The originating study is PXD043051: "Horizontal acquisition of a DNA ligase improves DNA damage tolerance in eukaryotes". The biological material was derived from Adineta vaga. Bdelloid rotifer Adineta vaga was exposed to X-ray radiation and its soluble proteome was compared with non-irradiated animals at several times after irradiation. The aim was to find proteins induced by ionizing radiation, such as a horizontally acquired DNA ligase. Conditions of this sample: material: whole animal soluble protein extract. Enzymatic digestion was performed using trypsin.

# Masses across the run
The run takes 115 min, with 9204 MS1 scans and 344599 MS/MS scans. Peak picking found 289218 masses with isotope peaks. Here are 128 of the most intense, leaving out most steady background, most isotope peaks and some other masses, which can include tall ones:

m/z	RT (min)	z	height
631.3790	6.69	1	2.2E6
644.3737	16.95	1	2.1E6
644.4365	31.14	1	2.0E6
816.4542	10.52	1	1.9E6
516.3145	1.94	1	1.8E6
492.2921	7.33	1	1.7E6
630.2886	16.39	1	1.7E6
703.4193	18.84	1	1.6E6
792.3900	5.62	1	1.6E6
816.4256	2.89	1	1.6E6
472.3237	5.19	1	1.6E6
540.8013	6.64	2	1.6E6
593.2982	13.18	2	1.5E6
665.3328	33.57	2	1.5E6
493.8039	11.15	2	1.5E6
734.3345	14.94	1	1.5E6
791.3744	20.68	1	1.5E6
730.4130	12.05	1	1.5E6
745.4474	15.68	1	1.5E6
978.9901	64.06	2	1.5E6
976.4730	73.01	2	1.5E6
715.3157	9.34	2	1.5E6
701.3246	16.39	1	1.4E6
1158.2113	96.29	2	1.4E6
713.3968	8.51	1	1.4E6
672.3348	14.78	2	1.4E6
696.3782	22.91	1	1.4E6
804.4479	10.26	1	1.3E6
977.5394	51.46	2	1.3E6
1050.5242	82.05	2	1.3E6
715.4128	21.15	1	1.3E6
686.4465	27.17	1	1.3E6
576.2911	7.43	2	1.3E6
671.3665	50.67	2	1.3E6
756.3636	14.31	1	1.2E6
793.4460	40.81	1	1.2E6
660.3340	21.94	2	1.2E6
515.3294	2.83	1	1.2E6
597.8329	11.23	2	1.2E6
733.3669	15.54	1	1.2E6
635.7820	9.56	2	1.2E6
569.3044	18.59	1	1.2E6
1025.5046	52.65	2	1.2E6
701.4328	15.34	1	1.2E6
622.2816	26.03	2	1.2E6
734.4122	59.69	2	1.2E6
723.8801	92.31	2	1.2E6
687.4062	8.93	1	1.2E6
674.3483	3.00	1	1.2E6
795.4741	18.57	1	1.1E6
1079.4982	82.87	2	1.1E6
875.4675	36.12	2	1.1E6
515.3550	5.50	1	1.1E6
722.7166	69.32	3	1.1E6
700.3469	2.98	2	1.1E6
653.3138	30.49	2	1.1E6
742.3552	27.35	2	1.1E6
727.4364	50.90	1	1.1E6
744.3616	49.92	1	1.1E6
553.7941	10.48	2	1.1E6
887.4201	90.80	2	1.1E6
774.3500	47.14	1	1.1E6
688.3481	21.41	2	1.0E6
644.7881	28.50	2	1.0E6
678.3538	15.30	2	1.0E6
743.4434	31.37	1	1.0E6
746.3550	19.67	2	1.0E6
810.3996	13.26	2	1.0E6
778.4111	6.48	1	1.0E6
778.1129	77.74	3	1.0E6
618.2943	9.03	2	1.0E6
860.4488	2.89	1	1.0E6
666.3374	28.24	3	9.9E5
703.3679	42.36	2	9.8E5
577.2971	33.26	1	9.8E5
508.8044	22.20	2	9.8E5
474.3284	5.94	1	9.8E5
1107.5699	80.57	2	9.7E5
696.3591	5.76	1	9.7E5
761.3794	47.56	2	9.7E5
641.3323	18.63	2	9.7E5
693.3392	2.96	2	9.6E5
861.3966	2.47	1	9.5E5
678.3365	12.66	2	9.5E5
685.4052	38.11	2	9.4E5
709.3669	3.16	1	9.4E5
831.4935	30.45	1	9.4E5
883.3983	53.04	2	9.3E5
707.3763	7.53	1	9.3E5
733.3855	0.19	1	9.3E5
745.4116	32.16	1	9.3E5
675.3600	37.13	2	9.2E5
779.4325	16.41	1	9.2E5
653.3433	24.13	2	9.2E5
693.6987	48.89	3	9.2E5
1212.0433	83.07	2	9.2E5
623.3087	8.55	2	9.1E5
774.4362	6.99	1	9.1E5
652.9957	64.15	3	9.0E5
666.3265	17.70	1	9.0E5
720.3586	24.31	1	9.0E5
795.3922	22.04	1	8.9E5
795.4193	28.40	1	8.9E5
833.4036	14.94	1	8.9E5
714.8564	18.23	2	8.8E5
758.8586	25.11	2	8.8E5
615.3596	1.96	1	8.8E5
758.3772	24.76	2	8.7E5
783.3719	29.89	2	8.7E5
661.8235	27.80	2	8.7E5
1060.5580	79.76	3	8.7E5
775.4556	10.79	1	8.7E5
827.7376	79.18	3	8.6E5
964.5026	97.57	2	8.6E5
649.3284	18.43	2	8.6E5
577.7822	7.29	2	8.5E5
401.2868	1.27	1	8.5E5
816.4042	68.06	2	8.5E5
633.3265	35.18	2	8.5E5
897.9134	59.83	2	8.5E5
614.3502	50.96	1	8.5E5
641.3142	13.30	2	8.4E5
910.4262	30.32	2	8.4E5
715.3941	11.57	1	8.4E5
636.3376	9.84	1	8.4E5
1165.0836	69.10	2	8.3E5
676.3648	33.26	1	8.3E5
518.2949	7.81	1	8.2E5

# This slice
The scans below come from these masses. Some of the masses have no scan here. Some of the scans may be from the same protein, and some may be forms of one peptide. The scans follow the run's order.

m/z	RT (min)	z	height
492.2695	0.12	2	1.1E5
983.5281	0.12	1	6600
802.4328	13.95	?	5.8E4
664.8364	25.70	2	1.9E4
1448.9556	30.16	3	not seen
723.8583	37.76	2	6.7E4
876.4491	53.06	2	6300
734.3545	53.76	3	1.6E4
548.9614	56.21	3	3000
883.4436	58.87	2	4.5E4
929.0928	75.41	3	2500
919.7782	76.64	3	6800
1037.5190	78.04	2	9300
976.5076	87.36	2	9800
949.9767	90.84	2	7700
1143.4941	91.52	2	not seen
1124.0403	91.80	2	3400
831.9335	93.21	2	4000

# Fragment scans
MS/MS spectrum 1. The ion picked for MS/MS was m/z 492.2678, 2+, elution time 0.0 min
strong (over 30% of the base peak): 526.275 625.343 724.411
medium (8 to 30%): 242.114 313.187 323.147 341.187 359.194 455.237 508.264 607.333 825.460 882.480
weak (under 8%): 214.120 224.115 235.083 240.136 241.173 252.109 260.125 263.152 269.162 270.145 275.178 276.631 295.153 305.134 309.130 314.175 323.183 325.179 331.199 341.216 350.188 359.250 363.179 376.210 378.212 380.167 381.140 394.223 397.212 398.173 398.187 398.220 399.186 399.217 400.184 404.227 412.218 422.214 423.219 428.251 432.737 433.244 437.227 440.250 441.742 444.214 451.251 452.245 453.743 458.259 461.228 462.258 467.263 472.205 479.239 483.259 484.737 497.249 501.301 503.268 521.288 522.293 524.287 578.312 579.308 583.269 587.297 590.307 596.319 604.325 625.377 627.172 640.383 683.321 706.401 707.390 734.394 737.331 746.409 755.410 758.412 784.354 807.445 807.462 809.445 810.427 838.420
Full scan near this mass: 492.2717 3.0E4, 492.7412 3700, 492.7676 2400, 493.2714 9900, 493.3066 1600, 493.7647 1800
Explained peaks: 242.114 [b3-H2O] | 252.109 [int(GGH)] | 260.125 [b3] | 309.130 [int(GGHG)] | 323.147 [int(AGGH)] | 323.183 [y3-H2O] | 331.199 [a4] | 359.194 [b4] | 398.220 [y4] | 404.227 [y9-H2O(2+)] | 432.737 [y10-H2O(2+)] | 440.250 [b5-H2O] | 441.742 [y10(2+)] | 455.237 [y5] | 458.259 [b5] | 483.259 [precursor-H2O(2+)] | 526.275 [y6] | 625.343 [y7] | 707.390 [y8-NH3] | 724.411 [y8] | 807.445 [y9-H2O] | 825.460 [y9] | 882.480 [y10]
Proposed peptide: TGTVVAGGHGK - 0.99

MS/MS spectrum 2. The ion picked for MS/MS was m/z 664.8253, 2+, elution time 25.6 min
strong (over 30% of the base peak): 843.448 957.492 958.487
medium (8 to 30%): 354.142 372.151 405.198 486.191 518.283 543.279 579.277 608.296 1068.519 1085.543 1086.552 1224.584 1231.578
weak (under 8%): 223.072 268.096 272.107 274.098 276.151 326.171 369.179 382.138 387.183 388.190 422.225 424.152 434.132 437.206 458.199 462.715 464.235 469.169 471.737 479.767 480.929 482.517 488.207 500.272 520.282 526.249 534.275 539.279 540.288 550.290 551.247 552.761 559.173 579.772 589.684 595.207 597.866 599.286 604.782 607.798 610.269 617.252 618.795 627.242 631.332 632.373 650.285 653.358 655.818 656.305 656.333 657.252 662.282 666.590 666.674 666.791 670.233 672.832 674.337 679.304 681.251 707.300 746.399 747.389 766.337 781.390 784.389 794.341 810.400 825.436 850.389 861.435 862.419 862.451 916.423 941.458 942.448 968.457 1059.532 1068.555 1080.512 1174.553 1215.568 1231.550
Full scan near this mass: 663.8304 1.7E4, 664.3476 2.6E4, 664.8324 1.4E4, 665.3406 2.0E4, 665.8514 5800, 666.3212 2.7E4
Explained peaks: 276.151 [y2] | 326.171 [int(PDI)] | 354.142 [b3-H2O] | 372.151 [b3] | 387.183 [y3-H2O] | 405.198 [y3] | 422.225 [y7(2+)] | 458.199 [a4] | 469.169 [b4-NH3] | 486.191 [b4] | 500.272 [y4-H2O] | 518.283 [y4] | 534.275 [y9-H2O(2+)] | 543.279 [y9(2+)] | 599.286 [y10-NH3(2+)] | 607.798 [y10(2+)] | 655.818 [precursor-H2O(2+)] | 656.305 [precursor-NH3(2+)] | 681.251 [b6-NH3] | 746.399 [y6] | 794.341 [b7-NH3] | 825.436 [y7-H2O] | 843.448 [y7] | 957.492 [y8] | 1068.519 [y9-NH3] | 1085.543 [y9] | 1086.552 [y9 iso1]
Proposed peptide: NEQNPDIIEEK - 0.99

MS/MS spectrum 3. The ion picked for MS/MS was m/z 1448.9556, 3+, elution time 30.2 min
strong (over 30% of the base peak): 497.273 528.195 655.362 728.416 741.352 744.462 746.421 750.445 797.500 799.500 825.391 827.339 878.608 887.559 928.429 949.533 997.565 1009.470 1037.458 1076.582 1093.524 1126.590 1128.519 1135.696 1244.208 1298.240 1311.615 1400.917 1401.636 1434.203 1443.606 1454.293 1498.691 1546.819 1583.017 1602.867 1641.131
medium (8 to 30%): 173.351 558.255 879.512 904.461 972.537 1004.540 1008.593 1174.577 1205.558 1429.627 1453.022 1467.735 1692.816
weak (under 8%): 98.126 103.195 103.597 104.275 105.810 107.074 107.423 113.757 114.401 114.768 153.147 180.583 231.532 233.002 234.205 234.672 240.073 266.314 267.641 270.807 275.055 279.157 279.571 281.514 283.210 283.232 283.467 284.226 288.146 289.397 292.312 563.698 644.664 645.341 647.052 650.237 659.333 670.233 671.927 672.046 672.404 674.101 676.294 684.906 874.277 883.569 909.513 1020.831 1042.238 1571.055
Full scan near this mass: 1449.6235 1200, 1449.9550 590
Explained peaks: -
Proposed peptide: none found

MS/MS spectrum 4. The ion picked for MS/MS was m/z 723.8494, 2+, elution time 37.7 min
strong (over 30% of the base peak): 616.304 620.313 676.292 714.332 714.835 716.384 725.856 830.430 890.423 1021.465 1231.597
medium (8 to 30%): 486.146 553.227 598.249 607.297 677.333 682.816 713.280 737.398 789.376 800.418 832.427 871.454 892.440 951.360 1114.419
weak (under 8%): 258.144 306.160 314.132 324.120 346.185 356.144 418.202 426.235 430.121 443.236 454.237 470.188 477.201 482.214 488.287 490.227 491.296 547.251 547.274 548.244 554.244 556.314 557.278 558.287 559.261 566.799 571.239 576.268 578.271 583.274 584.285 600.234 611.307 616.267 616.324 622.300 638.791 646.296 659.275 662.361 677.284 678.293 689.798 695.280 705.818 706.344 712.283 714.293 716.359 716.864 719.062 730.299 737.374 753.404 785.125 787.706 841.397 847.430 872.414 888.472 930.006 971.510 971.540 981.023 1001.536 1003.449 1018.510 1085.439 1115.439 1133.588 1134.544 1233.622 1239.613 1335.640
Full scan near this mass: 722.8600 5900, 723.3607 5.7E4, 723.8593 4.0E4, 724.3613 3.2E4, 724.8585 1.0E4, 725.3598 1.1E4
Explained peaks: 418.202 [y3] | 426.235 [b4] | 443.236 [int(PIMT)] | 547.251 [y4] | 556.314 [int(PIMTL)] | 557.278 [b5] | 559.261 [y9-NH3(2+)] | 607.297 [y10-H2O(2+)] | 616.304 [y10(2+)] | 676.292 [y5] | 753.404 [b7-H2O] | 789.376 [y6] | 872.414 [y7-H2O] | 890.423 [y7] | 1003.449 [y8-H2O] | 1021.465 [y8] | 1134.544 [y9] | 1231.597 [y10]
Proposed peptide: SQPIMTLEEQDR - 0.99

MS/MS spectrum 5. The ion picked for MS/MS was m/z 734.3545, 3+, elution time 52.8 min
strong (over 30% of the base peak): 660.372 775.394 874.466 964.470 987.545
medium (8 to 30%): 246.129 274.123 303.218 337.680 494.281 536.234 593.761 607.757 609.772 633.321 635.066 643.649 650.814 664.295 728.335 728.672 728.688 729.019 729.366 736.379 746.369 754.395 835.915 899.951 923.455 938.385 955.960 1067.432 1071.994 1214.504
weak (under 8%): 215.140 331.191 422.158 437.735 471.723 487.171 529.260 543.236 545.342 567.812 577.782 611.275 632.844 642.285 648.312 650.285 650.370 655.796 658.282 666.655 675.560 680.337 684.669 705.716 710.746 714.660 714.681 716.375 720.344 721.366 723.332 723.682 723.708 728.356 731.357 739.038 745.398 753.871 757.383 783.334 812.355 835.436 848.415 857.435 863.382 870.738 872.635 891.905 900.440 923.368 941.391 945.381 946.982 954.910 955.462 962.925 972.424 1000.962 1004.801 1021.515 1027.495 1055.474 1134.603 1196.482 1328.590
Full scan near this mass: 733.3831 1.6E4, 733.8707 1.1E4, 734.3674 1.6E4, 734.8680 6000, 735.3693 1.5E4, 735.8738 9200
Explained peaks: 246.129 [a2] | 274.123 [b2] | 303.218 [y2] | 422.158 [int(EEY)] | 437.735 [y7(2+)] | 494.281 [y8(2+)] | 536.234 [int(EYKD)] | 545.342 [y4] | 567.812 [y9(2+)] | 607.757 [b9(2+)] | 655.796 [b10-NH3(2+)] | 660.372 [y5] | 664.295 [b10(2+)] | 728.356 [precursor-H2O(3+)] | 728.672 [precursor-NH3(3+)] | 728.688 [precursor-H2O(3+) iso1] | 757.383 [y6-H2O] | 775.394 [y6] | 835.436 [y13(2+)] | 857.435 [y7-NH3] | 874.466 [y7] | 899.951 [y14(2+)] | 938.385 [b7] | 955.462 [y15-H2O(2+)] | 955.960 [y15-NH3(2+)] | 964.470 [y15(2+)] | 987.545 [y8] | 1067.432 [b8] | 1134.603 [y9] | 1196.482 [b9-H2O] | 1214.504 [b9]
Proposed peptide: C[+57.0215]IEEYKDEFIVDDELRK - 0.99

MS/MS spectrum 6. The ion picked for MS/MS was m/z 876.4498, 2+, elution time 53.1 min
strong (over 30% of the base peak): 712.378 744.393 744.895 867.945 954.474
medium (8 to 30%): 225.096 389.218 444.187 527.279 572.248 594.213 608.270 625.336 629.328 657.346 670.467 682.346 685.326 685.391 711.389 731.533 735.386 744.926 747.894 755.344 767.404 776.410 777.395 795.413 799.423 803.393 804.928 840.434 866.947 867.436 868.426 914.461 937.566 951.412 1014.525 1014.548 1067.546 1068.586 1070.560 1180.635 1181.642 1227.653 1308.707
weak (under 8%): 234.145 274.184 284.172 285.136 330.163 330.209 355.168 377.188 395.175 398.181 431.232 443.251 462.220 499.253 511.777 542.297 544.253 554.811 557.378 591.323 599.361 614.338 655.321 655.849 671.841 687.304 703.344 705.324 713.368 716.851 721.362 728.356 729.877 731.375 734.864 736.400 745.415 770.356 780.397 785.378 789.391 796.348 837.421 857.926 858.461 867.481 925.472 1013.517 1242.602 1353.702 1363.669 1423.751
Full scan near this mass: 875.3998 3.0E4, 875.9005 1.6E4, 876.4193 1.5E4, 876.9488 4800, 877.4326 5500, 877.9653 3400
Explained peaks: 274.184 [y2] | 389.218 [y3] | 444.187 [b4] | 544.253 [a5] | 572.248 [b5] | 625.336 [y5] | 682.346 [b12(2+)] | 685.326 [b6] | 712.378 [y6] | 747.894 [y12(2+)] | 780.397 [b7-H2O] | 789.391 [b14(2+)] | 840.434 [y7] | 867.436 [precursor-H2O(2+)] | 867.945 [precursor-NH3(2+)] | 954.474 [y8] | 1067.546 [y9] | 1180.635 [y10] | 1308.707 [y11] | 1363.669 [b12]
Proposed peptide: AGEWQILNQSVHDVR - 0.99

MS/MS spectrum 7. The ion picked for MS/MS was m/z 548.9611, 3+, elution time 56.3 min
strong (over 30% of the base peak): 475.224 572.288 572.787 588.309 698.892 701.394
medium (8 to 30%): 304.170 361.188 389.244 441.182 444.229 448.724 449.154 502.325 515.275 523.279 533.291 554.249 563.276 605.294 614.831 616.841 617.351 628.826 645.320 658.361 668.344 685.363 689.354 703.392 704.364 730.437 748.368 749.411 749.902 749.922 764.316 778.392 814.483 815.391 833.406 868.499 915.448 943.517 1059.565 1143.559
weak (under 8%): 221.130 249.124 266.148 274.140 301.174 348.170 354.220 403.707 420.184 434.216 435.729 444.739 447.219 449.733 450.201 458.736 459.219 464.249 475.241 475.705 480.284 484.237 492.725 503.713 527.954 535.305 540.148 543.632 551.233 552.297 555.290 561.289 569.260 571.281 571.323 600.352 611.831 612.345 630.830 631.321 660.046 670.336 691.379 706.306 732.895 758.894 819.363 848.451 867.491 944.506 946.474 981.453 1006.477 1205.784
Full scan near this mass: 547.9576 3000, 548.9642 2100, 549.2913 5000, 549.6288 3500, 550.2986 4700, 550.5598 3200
Explained peaks: 221.130 [a2] | 249.124 [b2] | 389.244 [y3] | 502.325 [y4] | 552.297 [b4] | 563.276 [b9-H2O(2+)] | 572.288 [b9(2+)] | 616.841 [y10-NH3(2+)] | 617.351 [y5] | 628.826 [b10(2+)] | 685.363 [b11(2+)] | 698.892 [y11(2+)] | 730.437 [y6] | 749.411 [y12(2+)] | 749.902 [b12(2+)] | 778.392 [b6] | 867.491 [y7] | 915.448 [b7] | 1143.559 [b9]
Proposed peptide: FTFRPEHLDILEK - 0.99

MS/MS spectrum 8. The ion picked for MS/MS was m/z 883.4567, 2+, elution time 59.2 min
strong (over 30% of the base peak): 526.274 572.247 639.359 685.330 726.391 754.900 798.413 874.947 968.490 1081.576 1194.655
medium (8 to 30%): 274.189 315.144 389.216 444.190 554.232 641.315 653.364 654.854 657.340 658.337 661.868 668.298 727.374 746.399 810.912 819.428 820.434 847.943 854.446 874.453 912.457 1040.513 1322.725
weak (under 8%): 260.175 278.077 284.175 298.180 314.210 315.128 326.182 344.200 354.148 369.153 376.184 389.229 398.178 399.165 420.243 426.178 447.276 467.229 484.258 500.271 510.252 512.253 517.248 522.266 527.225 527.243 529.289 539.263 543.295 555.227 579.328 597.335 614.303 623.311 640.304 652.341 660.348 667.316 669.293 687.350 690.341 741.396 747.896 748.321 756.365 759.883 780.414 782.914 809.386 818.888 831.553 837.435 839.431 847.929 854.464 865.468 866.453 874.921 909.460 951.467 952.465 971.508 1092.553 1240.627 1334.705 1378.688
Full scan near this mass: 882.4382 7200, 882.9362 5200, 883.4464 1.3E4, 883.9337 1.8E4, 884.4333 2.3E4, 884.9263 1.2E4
Explained peaks: -
Proposed peptide: no confident match

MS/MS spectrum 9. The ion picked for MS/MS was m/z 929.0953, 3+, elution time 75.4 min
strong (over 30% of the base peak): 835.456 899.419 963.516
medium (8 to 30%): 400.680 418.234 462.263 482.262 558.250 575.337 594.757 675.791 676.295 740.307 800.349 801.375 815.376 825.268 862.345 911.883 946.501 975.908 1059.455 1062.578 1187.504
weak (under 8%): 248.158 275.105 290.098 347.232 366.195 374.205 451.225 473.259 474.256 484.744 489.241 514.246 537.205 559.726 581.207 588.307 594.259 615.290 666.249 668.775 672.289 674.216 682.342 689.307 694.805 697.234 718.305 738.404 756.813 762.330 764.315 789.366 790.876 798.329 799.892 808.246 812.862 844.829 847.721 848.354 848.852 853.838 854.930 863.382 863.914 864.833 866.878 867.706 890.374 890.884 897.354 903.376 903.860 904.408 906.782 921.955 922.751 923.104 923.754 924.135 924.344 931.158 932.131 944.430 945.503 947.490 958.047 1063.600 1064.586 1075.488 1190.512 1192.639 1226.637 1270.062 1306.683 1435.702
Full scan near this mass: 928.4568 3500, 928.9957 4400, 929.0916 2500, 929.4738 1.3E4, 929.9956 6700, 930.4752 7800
Explained peaks: 248.158 [y2] | 347.232 [y3] | 374.205 [int(PYL)] | 400.680 [b7(2+)] | 418.234 [y7(2+)] | 462.263 [y4] | 473.259 [y8-H2O(2+)] | 482.262 [y8(2+)] | 558.250 [b4] | 575.337 [y5] | 581.207 [int(C[+57.0215]QYE)] | 588.307 [int(PYLDV)] | 594.259 [b10(2+)] | 672.289 [b6] | 675.791 [b11(2+)] | 676.295 [b11(2+) iso1] | 738.404 [y6] | 740.307 [b12(2+)] | 790.876 [y13-H2O(2+)] | 799.892 [y13(2+)] | 800.349 [b7] | 835.456 [y7] | 853.838 [b14-NH3(2+)] | 862.345 [b14(2+)] | 863.914 [y14(2+)] | 899.419 [b8] | 903.376 [b15-NH3(2+)] | 911.883 [b15(2+)] | 923.104 [precursor-H2O(3+)] | 945.503 [y8-H2O] | 946.501 [y8-NH3] | 963.516 [y8] | 975.908 [b16(2+)] | 1059.455 [b9] | 1062.578 [y9] | 1187.504 [b10] | 1435.702 [y12]
Proposed peptide: HFC[+57.0215]LGGQVC[+57.0215]QYEDEVQPYLDVTK - 0.99

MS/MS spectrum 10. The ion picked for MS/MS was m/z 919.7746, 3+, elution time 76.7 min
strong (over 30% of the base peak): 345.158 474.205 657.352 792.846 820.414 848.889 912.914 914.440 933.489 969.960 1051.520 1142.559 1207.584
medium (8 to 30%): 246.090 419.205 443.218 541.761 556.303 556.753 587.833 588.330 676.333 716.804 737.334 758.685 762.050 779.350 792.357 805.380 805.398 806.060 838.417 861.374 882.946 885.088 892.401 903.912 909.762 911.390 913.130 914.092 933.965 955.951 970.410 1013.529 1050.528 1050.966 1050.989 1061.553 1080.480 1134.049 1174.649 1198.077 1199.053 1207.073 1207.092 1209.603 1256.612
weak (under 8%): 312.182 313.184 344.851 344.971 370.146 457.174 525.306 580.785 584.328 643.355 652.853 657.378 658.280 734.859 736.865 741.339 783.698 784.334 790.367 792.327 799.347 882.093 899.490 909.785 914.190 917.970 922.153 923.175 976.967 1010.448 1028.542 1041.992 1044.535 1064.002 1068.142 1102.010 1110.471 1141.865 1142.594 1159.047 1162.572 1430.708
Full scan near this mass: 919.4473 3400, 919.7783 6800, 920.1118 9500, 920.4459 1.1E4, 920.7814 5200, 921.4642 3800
Explained peaks: 246.090 [b2] | 312.182 [y2] | 345.158 [b3] | 419.205 [int(PSPH)] | 443.218 [y3] | 457.174 [b4-NH3] | 474.205 [b4] | 556.303 [y4] | 587.833 [y9(2+)] | 588.330 [y9(2+) iso1] | 657.352 [y5] | 658.280 [b6] | 737.334 [b7-H2O] | 792.357 [b14(2+)] | 820.414 [y6] | 848.889 [b15(2+)] | 882.946 [y14(2+)] | 892.401 [b8] | 903.912 [b16-H2O(2+)] | 912.914 [b16(2+)] | 914.092 [precursor-NH3(3+)] | 933.489 [y7] | 1041.992 [b18-H2O(2+)] | 1044.535 [y8-NH3] | 1050.528 [y17(2+)] | 1050.989 [b18(2+)] | 1061.553 [y8] | 1134.049 [y19-NH3(2+)] | 1142.559 [y19(2+)] | 1174.649 [y9] | 1198.077 [y20-H2O(2+)] | 1207.092 [y20(2+)] | 1207.584 [y20(2+) iso1] | 1256.612 [y21(2+)]
Proposed peptide: NMVEPSPHTFDEAQLQIYTLMHR - 0.99

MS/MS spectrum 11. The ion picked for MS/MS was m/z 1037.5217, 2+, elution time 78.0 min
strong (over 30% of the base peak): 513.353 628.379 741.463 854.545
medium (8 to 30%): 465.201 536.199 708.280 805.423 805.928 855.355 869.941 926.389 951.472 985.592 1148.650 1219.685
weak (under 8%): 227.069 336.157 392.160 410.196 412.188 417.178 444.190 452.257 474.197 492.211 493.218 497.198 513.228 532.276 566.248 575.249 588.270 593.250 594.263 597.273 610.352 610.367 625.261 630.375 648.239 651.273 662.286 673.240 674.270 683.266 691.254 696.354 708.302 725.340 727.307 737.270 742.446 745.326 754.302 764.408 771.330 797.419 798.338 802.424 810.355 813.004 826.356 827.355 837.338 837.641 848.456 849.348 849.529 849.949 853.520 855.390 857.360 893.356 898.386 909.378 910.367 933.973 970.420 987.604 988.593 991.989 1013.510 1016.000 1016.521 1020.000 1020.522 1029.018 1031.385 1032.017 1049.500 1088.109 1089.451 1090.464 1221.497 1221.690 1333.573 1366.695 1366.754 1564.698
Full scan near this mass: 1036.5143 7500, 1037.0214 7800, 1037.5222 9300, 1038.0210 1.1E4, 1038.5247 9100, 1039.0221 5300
Explained peaks: 336.157 [b3] | 465.201 [b4] | 492.211 [int(AYEQ)] | 513.353 [y4] | 536.199 [int(YEQD)] | 575.249 [b5-H2O] | 593.250 [b5] | 610.352 [y10(2+)] | 610.367 [y5-H2O] | 628.379 [y5] | 691.254 [b6-NH3] | 708.280 [b6] | 741.463 [y6] | 805.423 [y13(2+)] | 805.928 [y13(2+) iso1] | 827.355 [a7] | 837.338 [b7-H2O] | 854.545 [y7] | 855.355 [b7] | 869.941 [y14(2+)] | 909.378 [b8-NH3] | 926.389 [b8] | 951.472 [y15(2+)] | 985.592 [y8] | 1029.018 [precursor-NH3(2+)] | 1089.451 [b9] | 1090.464 [b9 iso1] | 1148.650 [y9] | 1219.685 [y10] | 1333.573 [b11] | 1366.754 [y11]
Proposed peptide: TAYEQDFAYMIIDPIKR - 0.99

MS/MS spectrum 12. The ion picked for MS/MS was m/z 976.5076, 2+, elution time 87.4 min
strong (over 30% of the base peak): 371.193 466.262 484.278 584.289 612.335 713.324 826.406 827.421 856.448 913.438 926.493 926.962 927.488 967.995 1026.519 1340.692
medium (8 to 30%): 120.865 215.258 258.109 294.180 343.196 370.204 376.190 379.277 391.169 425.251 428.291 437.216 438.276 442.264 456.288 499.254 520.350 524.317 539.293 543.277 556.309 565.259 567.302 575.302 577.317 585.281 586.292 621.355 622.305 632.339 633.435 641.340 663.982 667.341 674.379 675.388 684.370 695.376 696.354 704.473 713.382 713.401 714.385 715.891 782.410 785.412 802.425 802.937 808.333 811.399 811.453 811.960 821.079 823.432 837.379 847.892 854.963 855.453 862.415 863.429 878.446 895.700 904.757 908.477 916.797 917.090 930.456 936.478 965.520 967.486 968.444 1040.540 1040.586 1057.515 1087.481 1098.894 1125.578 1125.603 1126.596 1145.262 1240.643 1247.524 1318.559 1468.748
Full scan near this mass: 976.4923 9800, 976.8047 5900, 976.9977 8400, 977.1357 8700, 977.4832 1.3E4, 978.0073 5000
Explained peaks: 258.109 [int(EQ)] | 343.196 [a3] | 371.193 [b3] | 437.216 [y3] | 466.262 [b4-H2O] | 484.278 [b4] | 499.254 [int(EQLQ)] | 584.289 [y4] | 612.335 [b5] | 695.376 [b6-H2O] | 696.354 [b6-NH3] | 713.324 [y5] | 713.382 [b6] | 782.410 [y13-H2O(2+)] | 826.406 [y6] | 827.421 [b7] | 855.453 [y14(2+)] | 908.477 [b8-H2O] | 913.438 [y7] | 926.493 [b8] | 967.486 [precursor-H2O(2+)] | 967.995 [precursor-NH3(2+)] | 1026.519 [y8] | 1125.603 [y9] | 1126.596 [b10] | 1340.692 [y11] | 1468.748 [y12]
Proposed peptide: IEQLQTNVLSLEFFDR - 0.99

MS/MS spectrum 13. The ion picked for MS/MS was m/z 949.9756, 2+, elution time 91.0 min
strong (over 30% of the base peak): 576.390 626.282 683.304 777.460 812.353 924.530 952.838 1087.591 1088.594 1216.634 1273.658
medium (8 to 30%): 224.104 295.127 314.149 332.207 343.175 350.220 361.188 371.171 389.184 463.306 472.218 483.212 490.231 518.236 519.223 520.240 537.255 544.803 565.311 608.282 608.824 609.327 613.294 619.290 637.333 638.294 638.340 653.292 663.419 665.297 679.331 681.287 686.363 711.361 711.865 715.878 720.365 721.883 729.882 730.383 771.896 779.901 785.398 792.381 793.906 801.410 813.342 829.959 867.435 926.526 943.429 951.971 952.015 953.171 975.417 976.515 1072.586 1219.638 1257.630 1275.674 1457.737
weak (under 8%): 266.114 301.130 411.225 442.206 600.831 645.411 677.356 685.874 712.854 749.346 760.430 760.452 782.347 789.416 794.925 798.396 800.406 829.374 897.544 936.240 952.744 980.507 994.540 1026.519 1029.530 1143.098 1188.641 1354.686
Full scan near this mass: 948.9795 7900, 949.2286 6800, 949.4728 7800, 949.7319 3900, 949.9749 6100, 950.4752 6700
Explained peaks: 295.127 [y2] | 332.207 [b3-H2O] | 350.220 [b3] | 389.184 [int(GPSF)] | 442.206 [y3] | 463.306 [b4] | 576.390 [b5] | 608.282 [y5-H2O] | 608.824 [b10(2+)] | 609.327 [b10(2+) iso1] | 626.282 [y5] | 637.333 [b11(2+)] | 645.411 [b6-H2O] | 663.419 [b6] | 665.297 [y6-H2O] | 677.356 [b12-NH3(2+)] | 683.304 [y6] | 720.365 [b13-H2O(2+)] | 760.430 [b7-NH3] | 777.460 [b7] | 793.906 [b14-H2O(2+)] | 812.353 [y7] | 867.435 [b15-H2O(2+)] | 924.530 [b8] | 975.417 [y8] | 1087.591 [b9] | 1088.594 [b9 iso1] | 1188.641 [a10] | 1216.634 [b10] | 1273.658 [b11] | 1457.737 [b13]
Proposed peptide: HVIILSNFYEGPSFFE - 0.99

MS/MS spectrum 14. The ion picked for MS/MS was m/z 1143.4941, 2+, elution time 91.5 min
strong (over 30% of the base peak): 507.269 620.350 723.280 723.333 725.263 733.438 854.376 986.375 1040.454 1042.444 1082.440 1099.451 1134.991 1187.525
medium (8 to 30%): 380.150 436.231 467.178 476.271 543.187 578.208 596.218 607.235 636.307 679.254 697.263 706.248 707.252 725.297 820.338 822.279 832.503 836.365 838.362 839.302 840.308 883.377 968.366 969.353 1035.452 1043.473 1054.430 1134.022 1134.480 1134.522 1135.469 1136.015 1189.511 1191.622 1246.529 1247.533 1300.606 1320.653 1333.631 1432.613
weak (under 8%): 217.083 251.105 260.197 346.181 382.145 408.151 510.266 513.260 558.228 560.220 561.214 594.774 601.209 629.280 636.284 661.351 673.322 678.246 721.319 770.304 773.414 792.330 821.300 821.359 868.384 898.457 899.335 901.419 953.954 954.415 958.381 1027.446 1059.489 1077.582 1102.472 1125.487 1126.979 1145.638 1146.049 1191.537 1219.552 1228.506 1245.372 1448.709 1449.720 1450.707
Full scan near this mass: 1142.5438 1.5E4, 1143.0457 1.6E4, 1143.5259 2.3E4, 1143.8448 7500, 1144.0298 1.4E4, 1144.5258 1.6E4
Explained peaks: 217.083 [b2] | 251.105 [int(YS)] | 260.197 [y2] | 380.150 [b3] | 467.178 [b4] | 476.271 [y4] | 578.208 [b5-H2O] | 596.218 [b5] | 636.307 [y5] | 697.263 [a6] | 707.252 [b6-H2O] | 723.333 [y6] | 725.263 [b6] | 821.300 [b7-H2O] | 822.279 [b7-NH3] | 836.365 [y7-H2O] | 839.302 [b7] | 854.376 [y7] | 958.381 [a8] | 968.366 [b8-H2O] | 969.353 [b8-NH3] | 986.375 [b8] | 1035.452 [y16(2+)] | 1040.454 [y8] | 1082.440 [b9-NH3] | 1099.451 [b9] | 1134.480 [precursor-H2O(2+)] | 1134.991 [precursor-NH3(2+)] | 1187.525 [y9] | 1228.506 [b10-H2O] | 1246.529 [b10] | 1247.533 [b10 iso1] | 1300.606 [y10] | 1432.613 [b11]
Proposed peptide: SEYSEENFLFWMSC[+57.0215]ESLK - 0.99
Probable co-eluting peptide: DGC[+57.0215]LNYIEENDEVLIAGFGR (2+, m/z 1142.53): 436.231 [y4] | 507.269 [y5] | 620.350 [y6] | 723.280 [b6] | 733.438 [y7] | 832.503 [y8] | 1448.709 [y13]

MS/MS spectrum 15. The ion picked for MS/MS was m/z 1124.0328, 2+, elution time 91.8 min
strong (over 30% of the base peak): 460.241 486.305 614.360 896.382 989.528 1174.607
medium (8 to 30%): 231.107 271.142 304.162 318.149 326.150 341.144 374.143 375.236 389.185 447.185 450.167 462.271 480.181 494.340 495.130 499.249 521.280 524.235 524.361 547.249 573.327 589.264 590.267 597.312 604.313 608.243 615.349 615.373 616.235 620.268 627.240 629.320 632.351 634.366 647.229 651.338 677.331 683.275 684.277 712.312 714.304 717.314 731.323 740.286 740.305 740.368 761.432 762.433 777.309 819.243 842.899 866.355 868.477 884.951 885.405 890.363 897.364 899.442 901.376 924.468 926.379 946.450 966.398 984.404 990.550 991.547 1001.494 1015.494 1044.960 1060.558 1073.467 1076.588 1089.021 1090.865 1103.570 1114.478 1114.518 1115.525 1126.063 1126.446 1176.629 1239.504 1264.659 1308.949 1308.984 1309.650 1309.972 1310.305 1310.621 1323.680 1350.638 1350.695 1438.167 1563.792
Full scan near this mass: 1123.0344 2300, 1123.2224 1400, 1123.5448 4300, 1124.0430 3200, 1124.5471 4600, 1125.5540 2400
Explained peaks: 460.241 [y4] | 524.235 [b5] | 573.327 [y5] | 712.312 [a7] | 740.305 [b7] | 926.379 [b8] | 989.528 [y9] | 1060.558 [y10] | 1073.467 [b9] | 1115.525 [precursor-NH3(2+)] | 1174.607 [y11]
Proposed peptide: SSTTFTDWFNAPFATLPSEK - 0.90

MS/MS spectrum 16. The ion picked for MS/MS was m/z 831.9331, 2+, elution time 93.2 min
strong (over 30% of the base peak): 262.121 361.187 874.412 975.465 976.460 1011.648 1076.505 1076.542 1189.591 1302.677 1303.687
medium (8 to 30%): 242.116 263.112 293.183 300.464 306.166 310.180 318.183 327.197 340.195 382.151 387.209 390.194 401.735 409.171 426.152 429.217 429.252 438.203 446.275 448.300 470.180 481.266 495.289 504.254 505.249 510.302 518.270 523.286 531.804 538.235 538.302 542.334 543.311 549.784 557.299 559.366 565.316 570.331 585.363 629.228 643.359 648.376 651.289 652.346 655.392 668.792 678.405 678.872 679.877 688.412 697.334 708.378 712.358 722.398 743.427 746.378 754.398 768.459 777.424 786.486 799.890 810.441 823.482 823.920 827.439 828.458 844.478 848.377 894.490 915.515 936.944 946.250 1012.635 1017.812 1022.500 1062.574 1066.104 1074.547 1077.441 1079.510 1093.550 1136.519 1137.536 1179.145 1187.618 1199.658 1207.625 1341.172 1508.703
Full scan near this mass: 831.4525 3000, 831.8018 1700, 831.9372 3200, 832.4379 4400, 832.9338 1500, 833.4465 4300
Explained peaks: 262.121 [b2] | 361.187 [b3] | 570.331 [b5-NH3] | 688.412 [b6] | 874.412 [y6] | 975.465 [y7] | 976.460 [y7 iso1] | 1076.505 [y8] | 1189.591 [y9] | 1302.677 [y10] | 1303.687 [y10 iso1]
Proposed peptide: FNVLLTTYEYIMR - 0.95

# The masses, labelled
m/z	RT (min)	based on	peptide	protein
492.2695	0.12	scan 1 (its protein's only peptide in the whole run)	TGTVVAGGHGK	Uncharacterized protein (A0A814IMX6) (rests on one peptide)
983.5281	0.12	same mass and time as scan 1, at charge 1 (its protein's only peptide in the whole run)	TGTVVAGGHGK	Uncharacterized protein (A0A814IMX6) (rests on one peptide)
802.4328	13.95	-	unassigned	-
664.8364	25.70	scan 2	NEQNPDIIEEK	RGS domain-containing protein (A0A816E5Z0)
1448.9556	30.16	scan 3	unassigned	-
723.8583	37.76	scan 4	SQPIMTLEEQDR	DZF domain-containing protein (A0A814CHY5)
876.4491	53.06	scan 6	AGEWQILNQSVHDVR	DZF domain-containing protein (A0A814CHY5)
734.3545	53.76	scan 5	C[+57.0215]IEEYKDEFIVDDELRK	DZF domain-containing protein (A0A814CHY5)
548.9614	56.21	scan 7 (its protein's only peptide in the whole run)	FTFRPEHLDILEK	Homeobox domain-containing protein (A0A815BH47) (rests on one peptide)
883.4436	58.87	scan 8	unassigned	-
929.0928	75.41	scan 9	HFC[+57.0215]LGGQVC[+57.0215]QYEDEVQPYLDVTK	a variant or close relative of DZF domain-containing protein (A0A814CHY5)
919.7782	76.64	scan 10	NMVEPSPHTFDEAQLQIYTLMHR	RGS domain-containing protein (A0A816E5Z0)
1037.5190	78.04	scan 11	TAYEQDFAYMIIDPIKR	a variant or close relative of DZF domain-containing protein (A0A814CHY5)
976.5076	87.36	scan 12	IEQLQTNVLSLEFFDR	DZF domain-containing protein (A0A814CHY5)
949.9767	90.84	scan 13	HVIILSNFYEGPSFFE	DZF domain-containing protein (A0A814CHY5)
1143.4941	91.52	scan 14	SEYSEENFLFWMSC[+57.0215]ESLK	RGS domain-containing protein (A0A816E5Z0)
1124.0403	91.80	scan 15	SSTTFTDWFNAPFATLPSEK	a variant or close relative of Uncharacterized protein (A0A814S5I7)
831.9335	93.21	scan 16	FNVLLTTYEYIMR	Uncharacterized protein (A0A814S5I7)

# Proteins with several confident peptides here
- Scans 2, 10 and 14: 3 peptides of RGS domain-containing protein (XAT740_LOCUS54178, A0A816E5Z0, Adineta ricciae). These scans cover residues 300-328 and 358-380 of its 403 residues.
- Scans 4, 5, 6, 9, 11, 12 and 13: 7 peptides of DZF domain-containing protein (EDS130_LOCUS20936, A0A814CHY5, Adineta ricciae) or of its close relatives.
- Scans 15 and 16: 2 peptides of Uncharacterized protein (XAT740_LOCUS20522, A0A814S5I7, Adineta ricciae) or of its close relatives.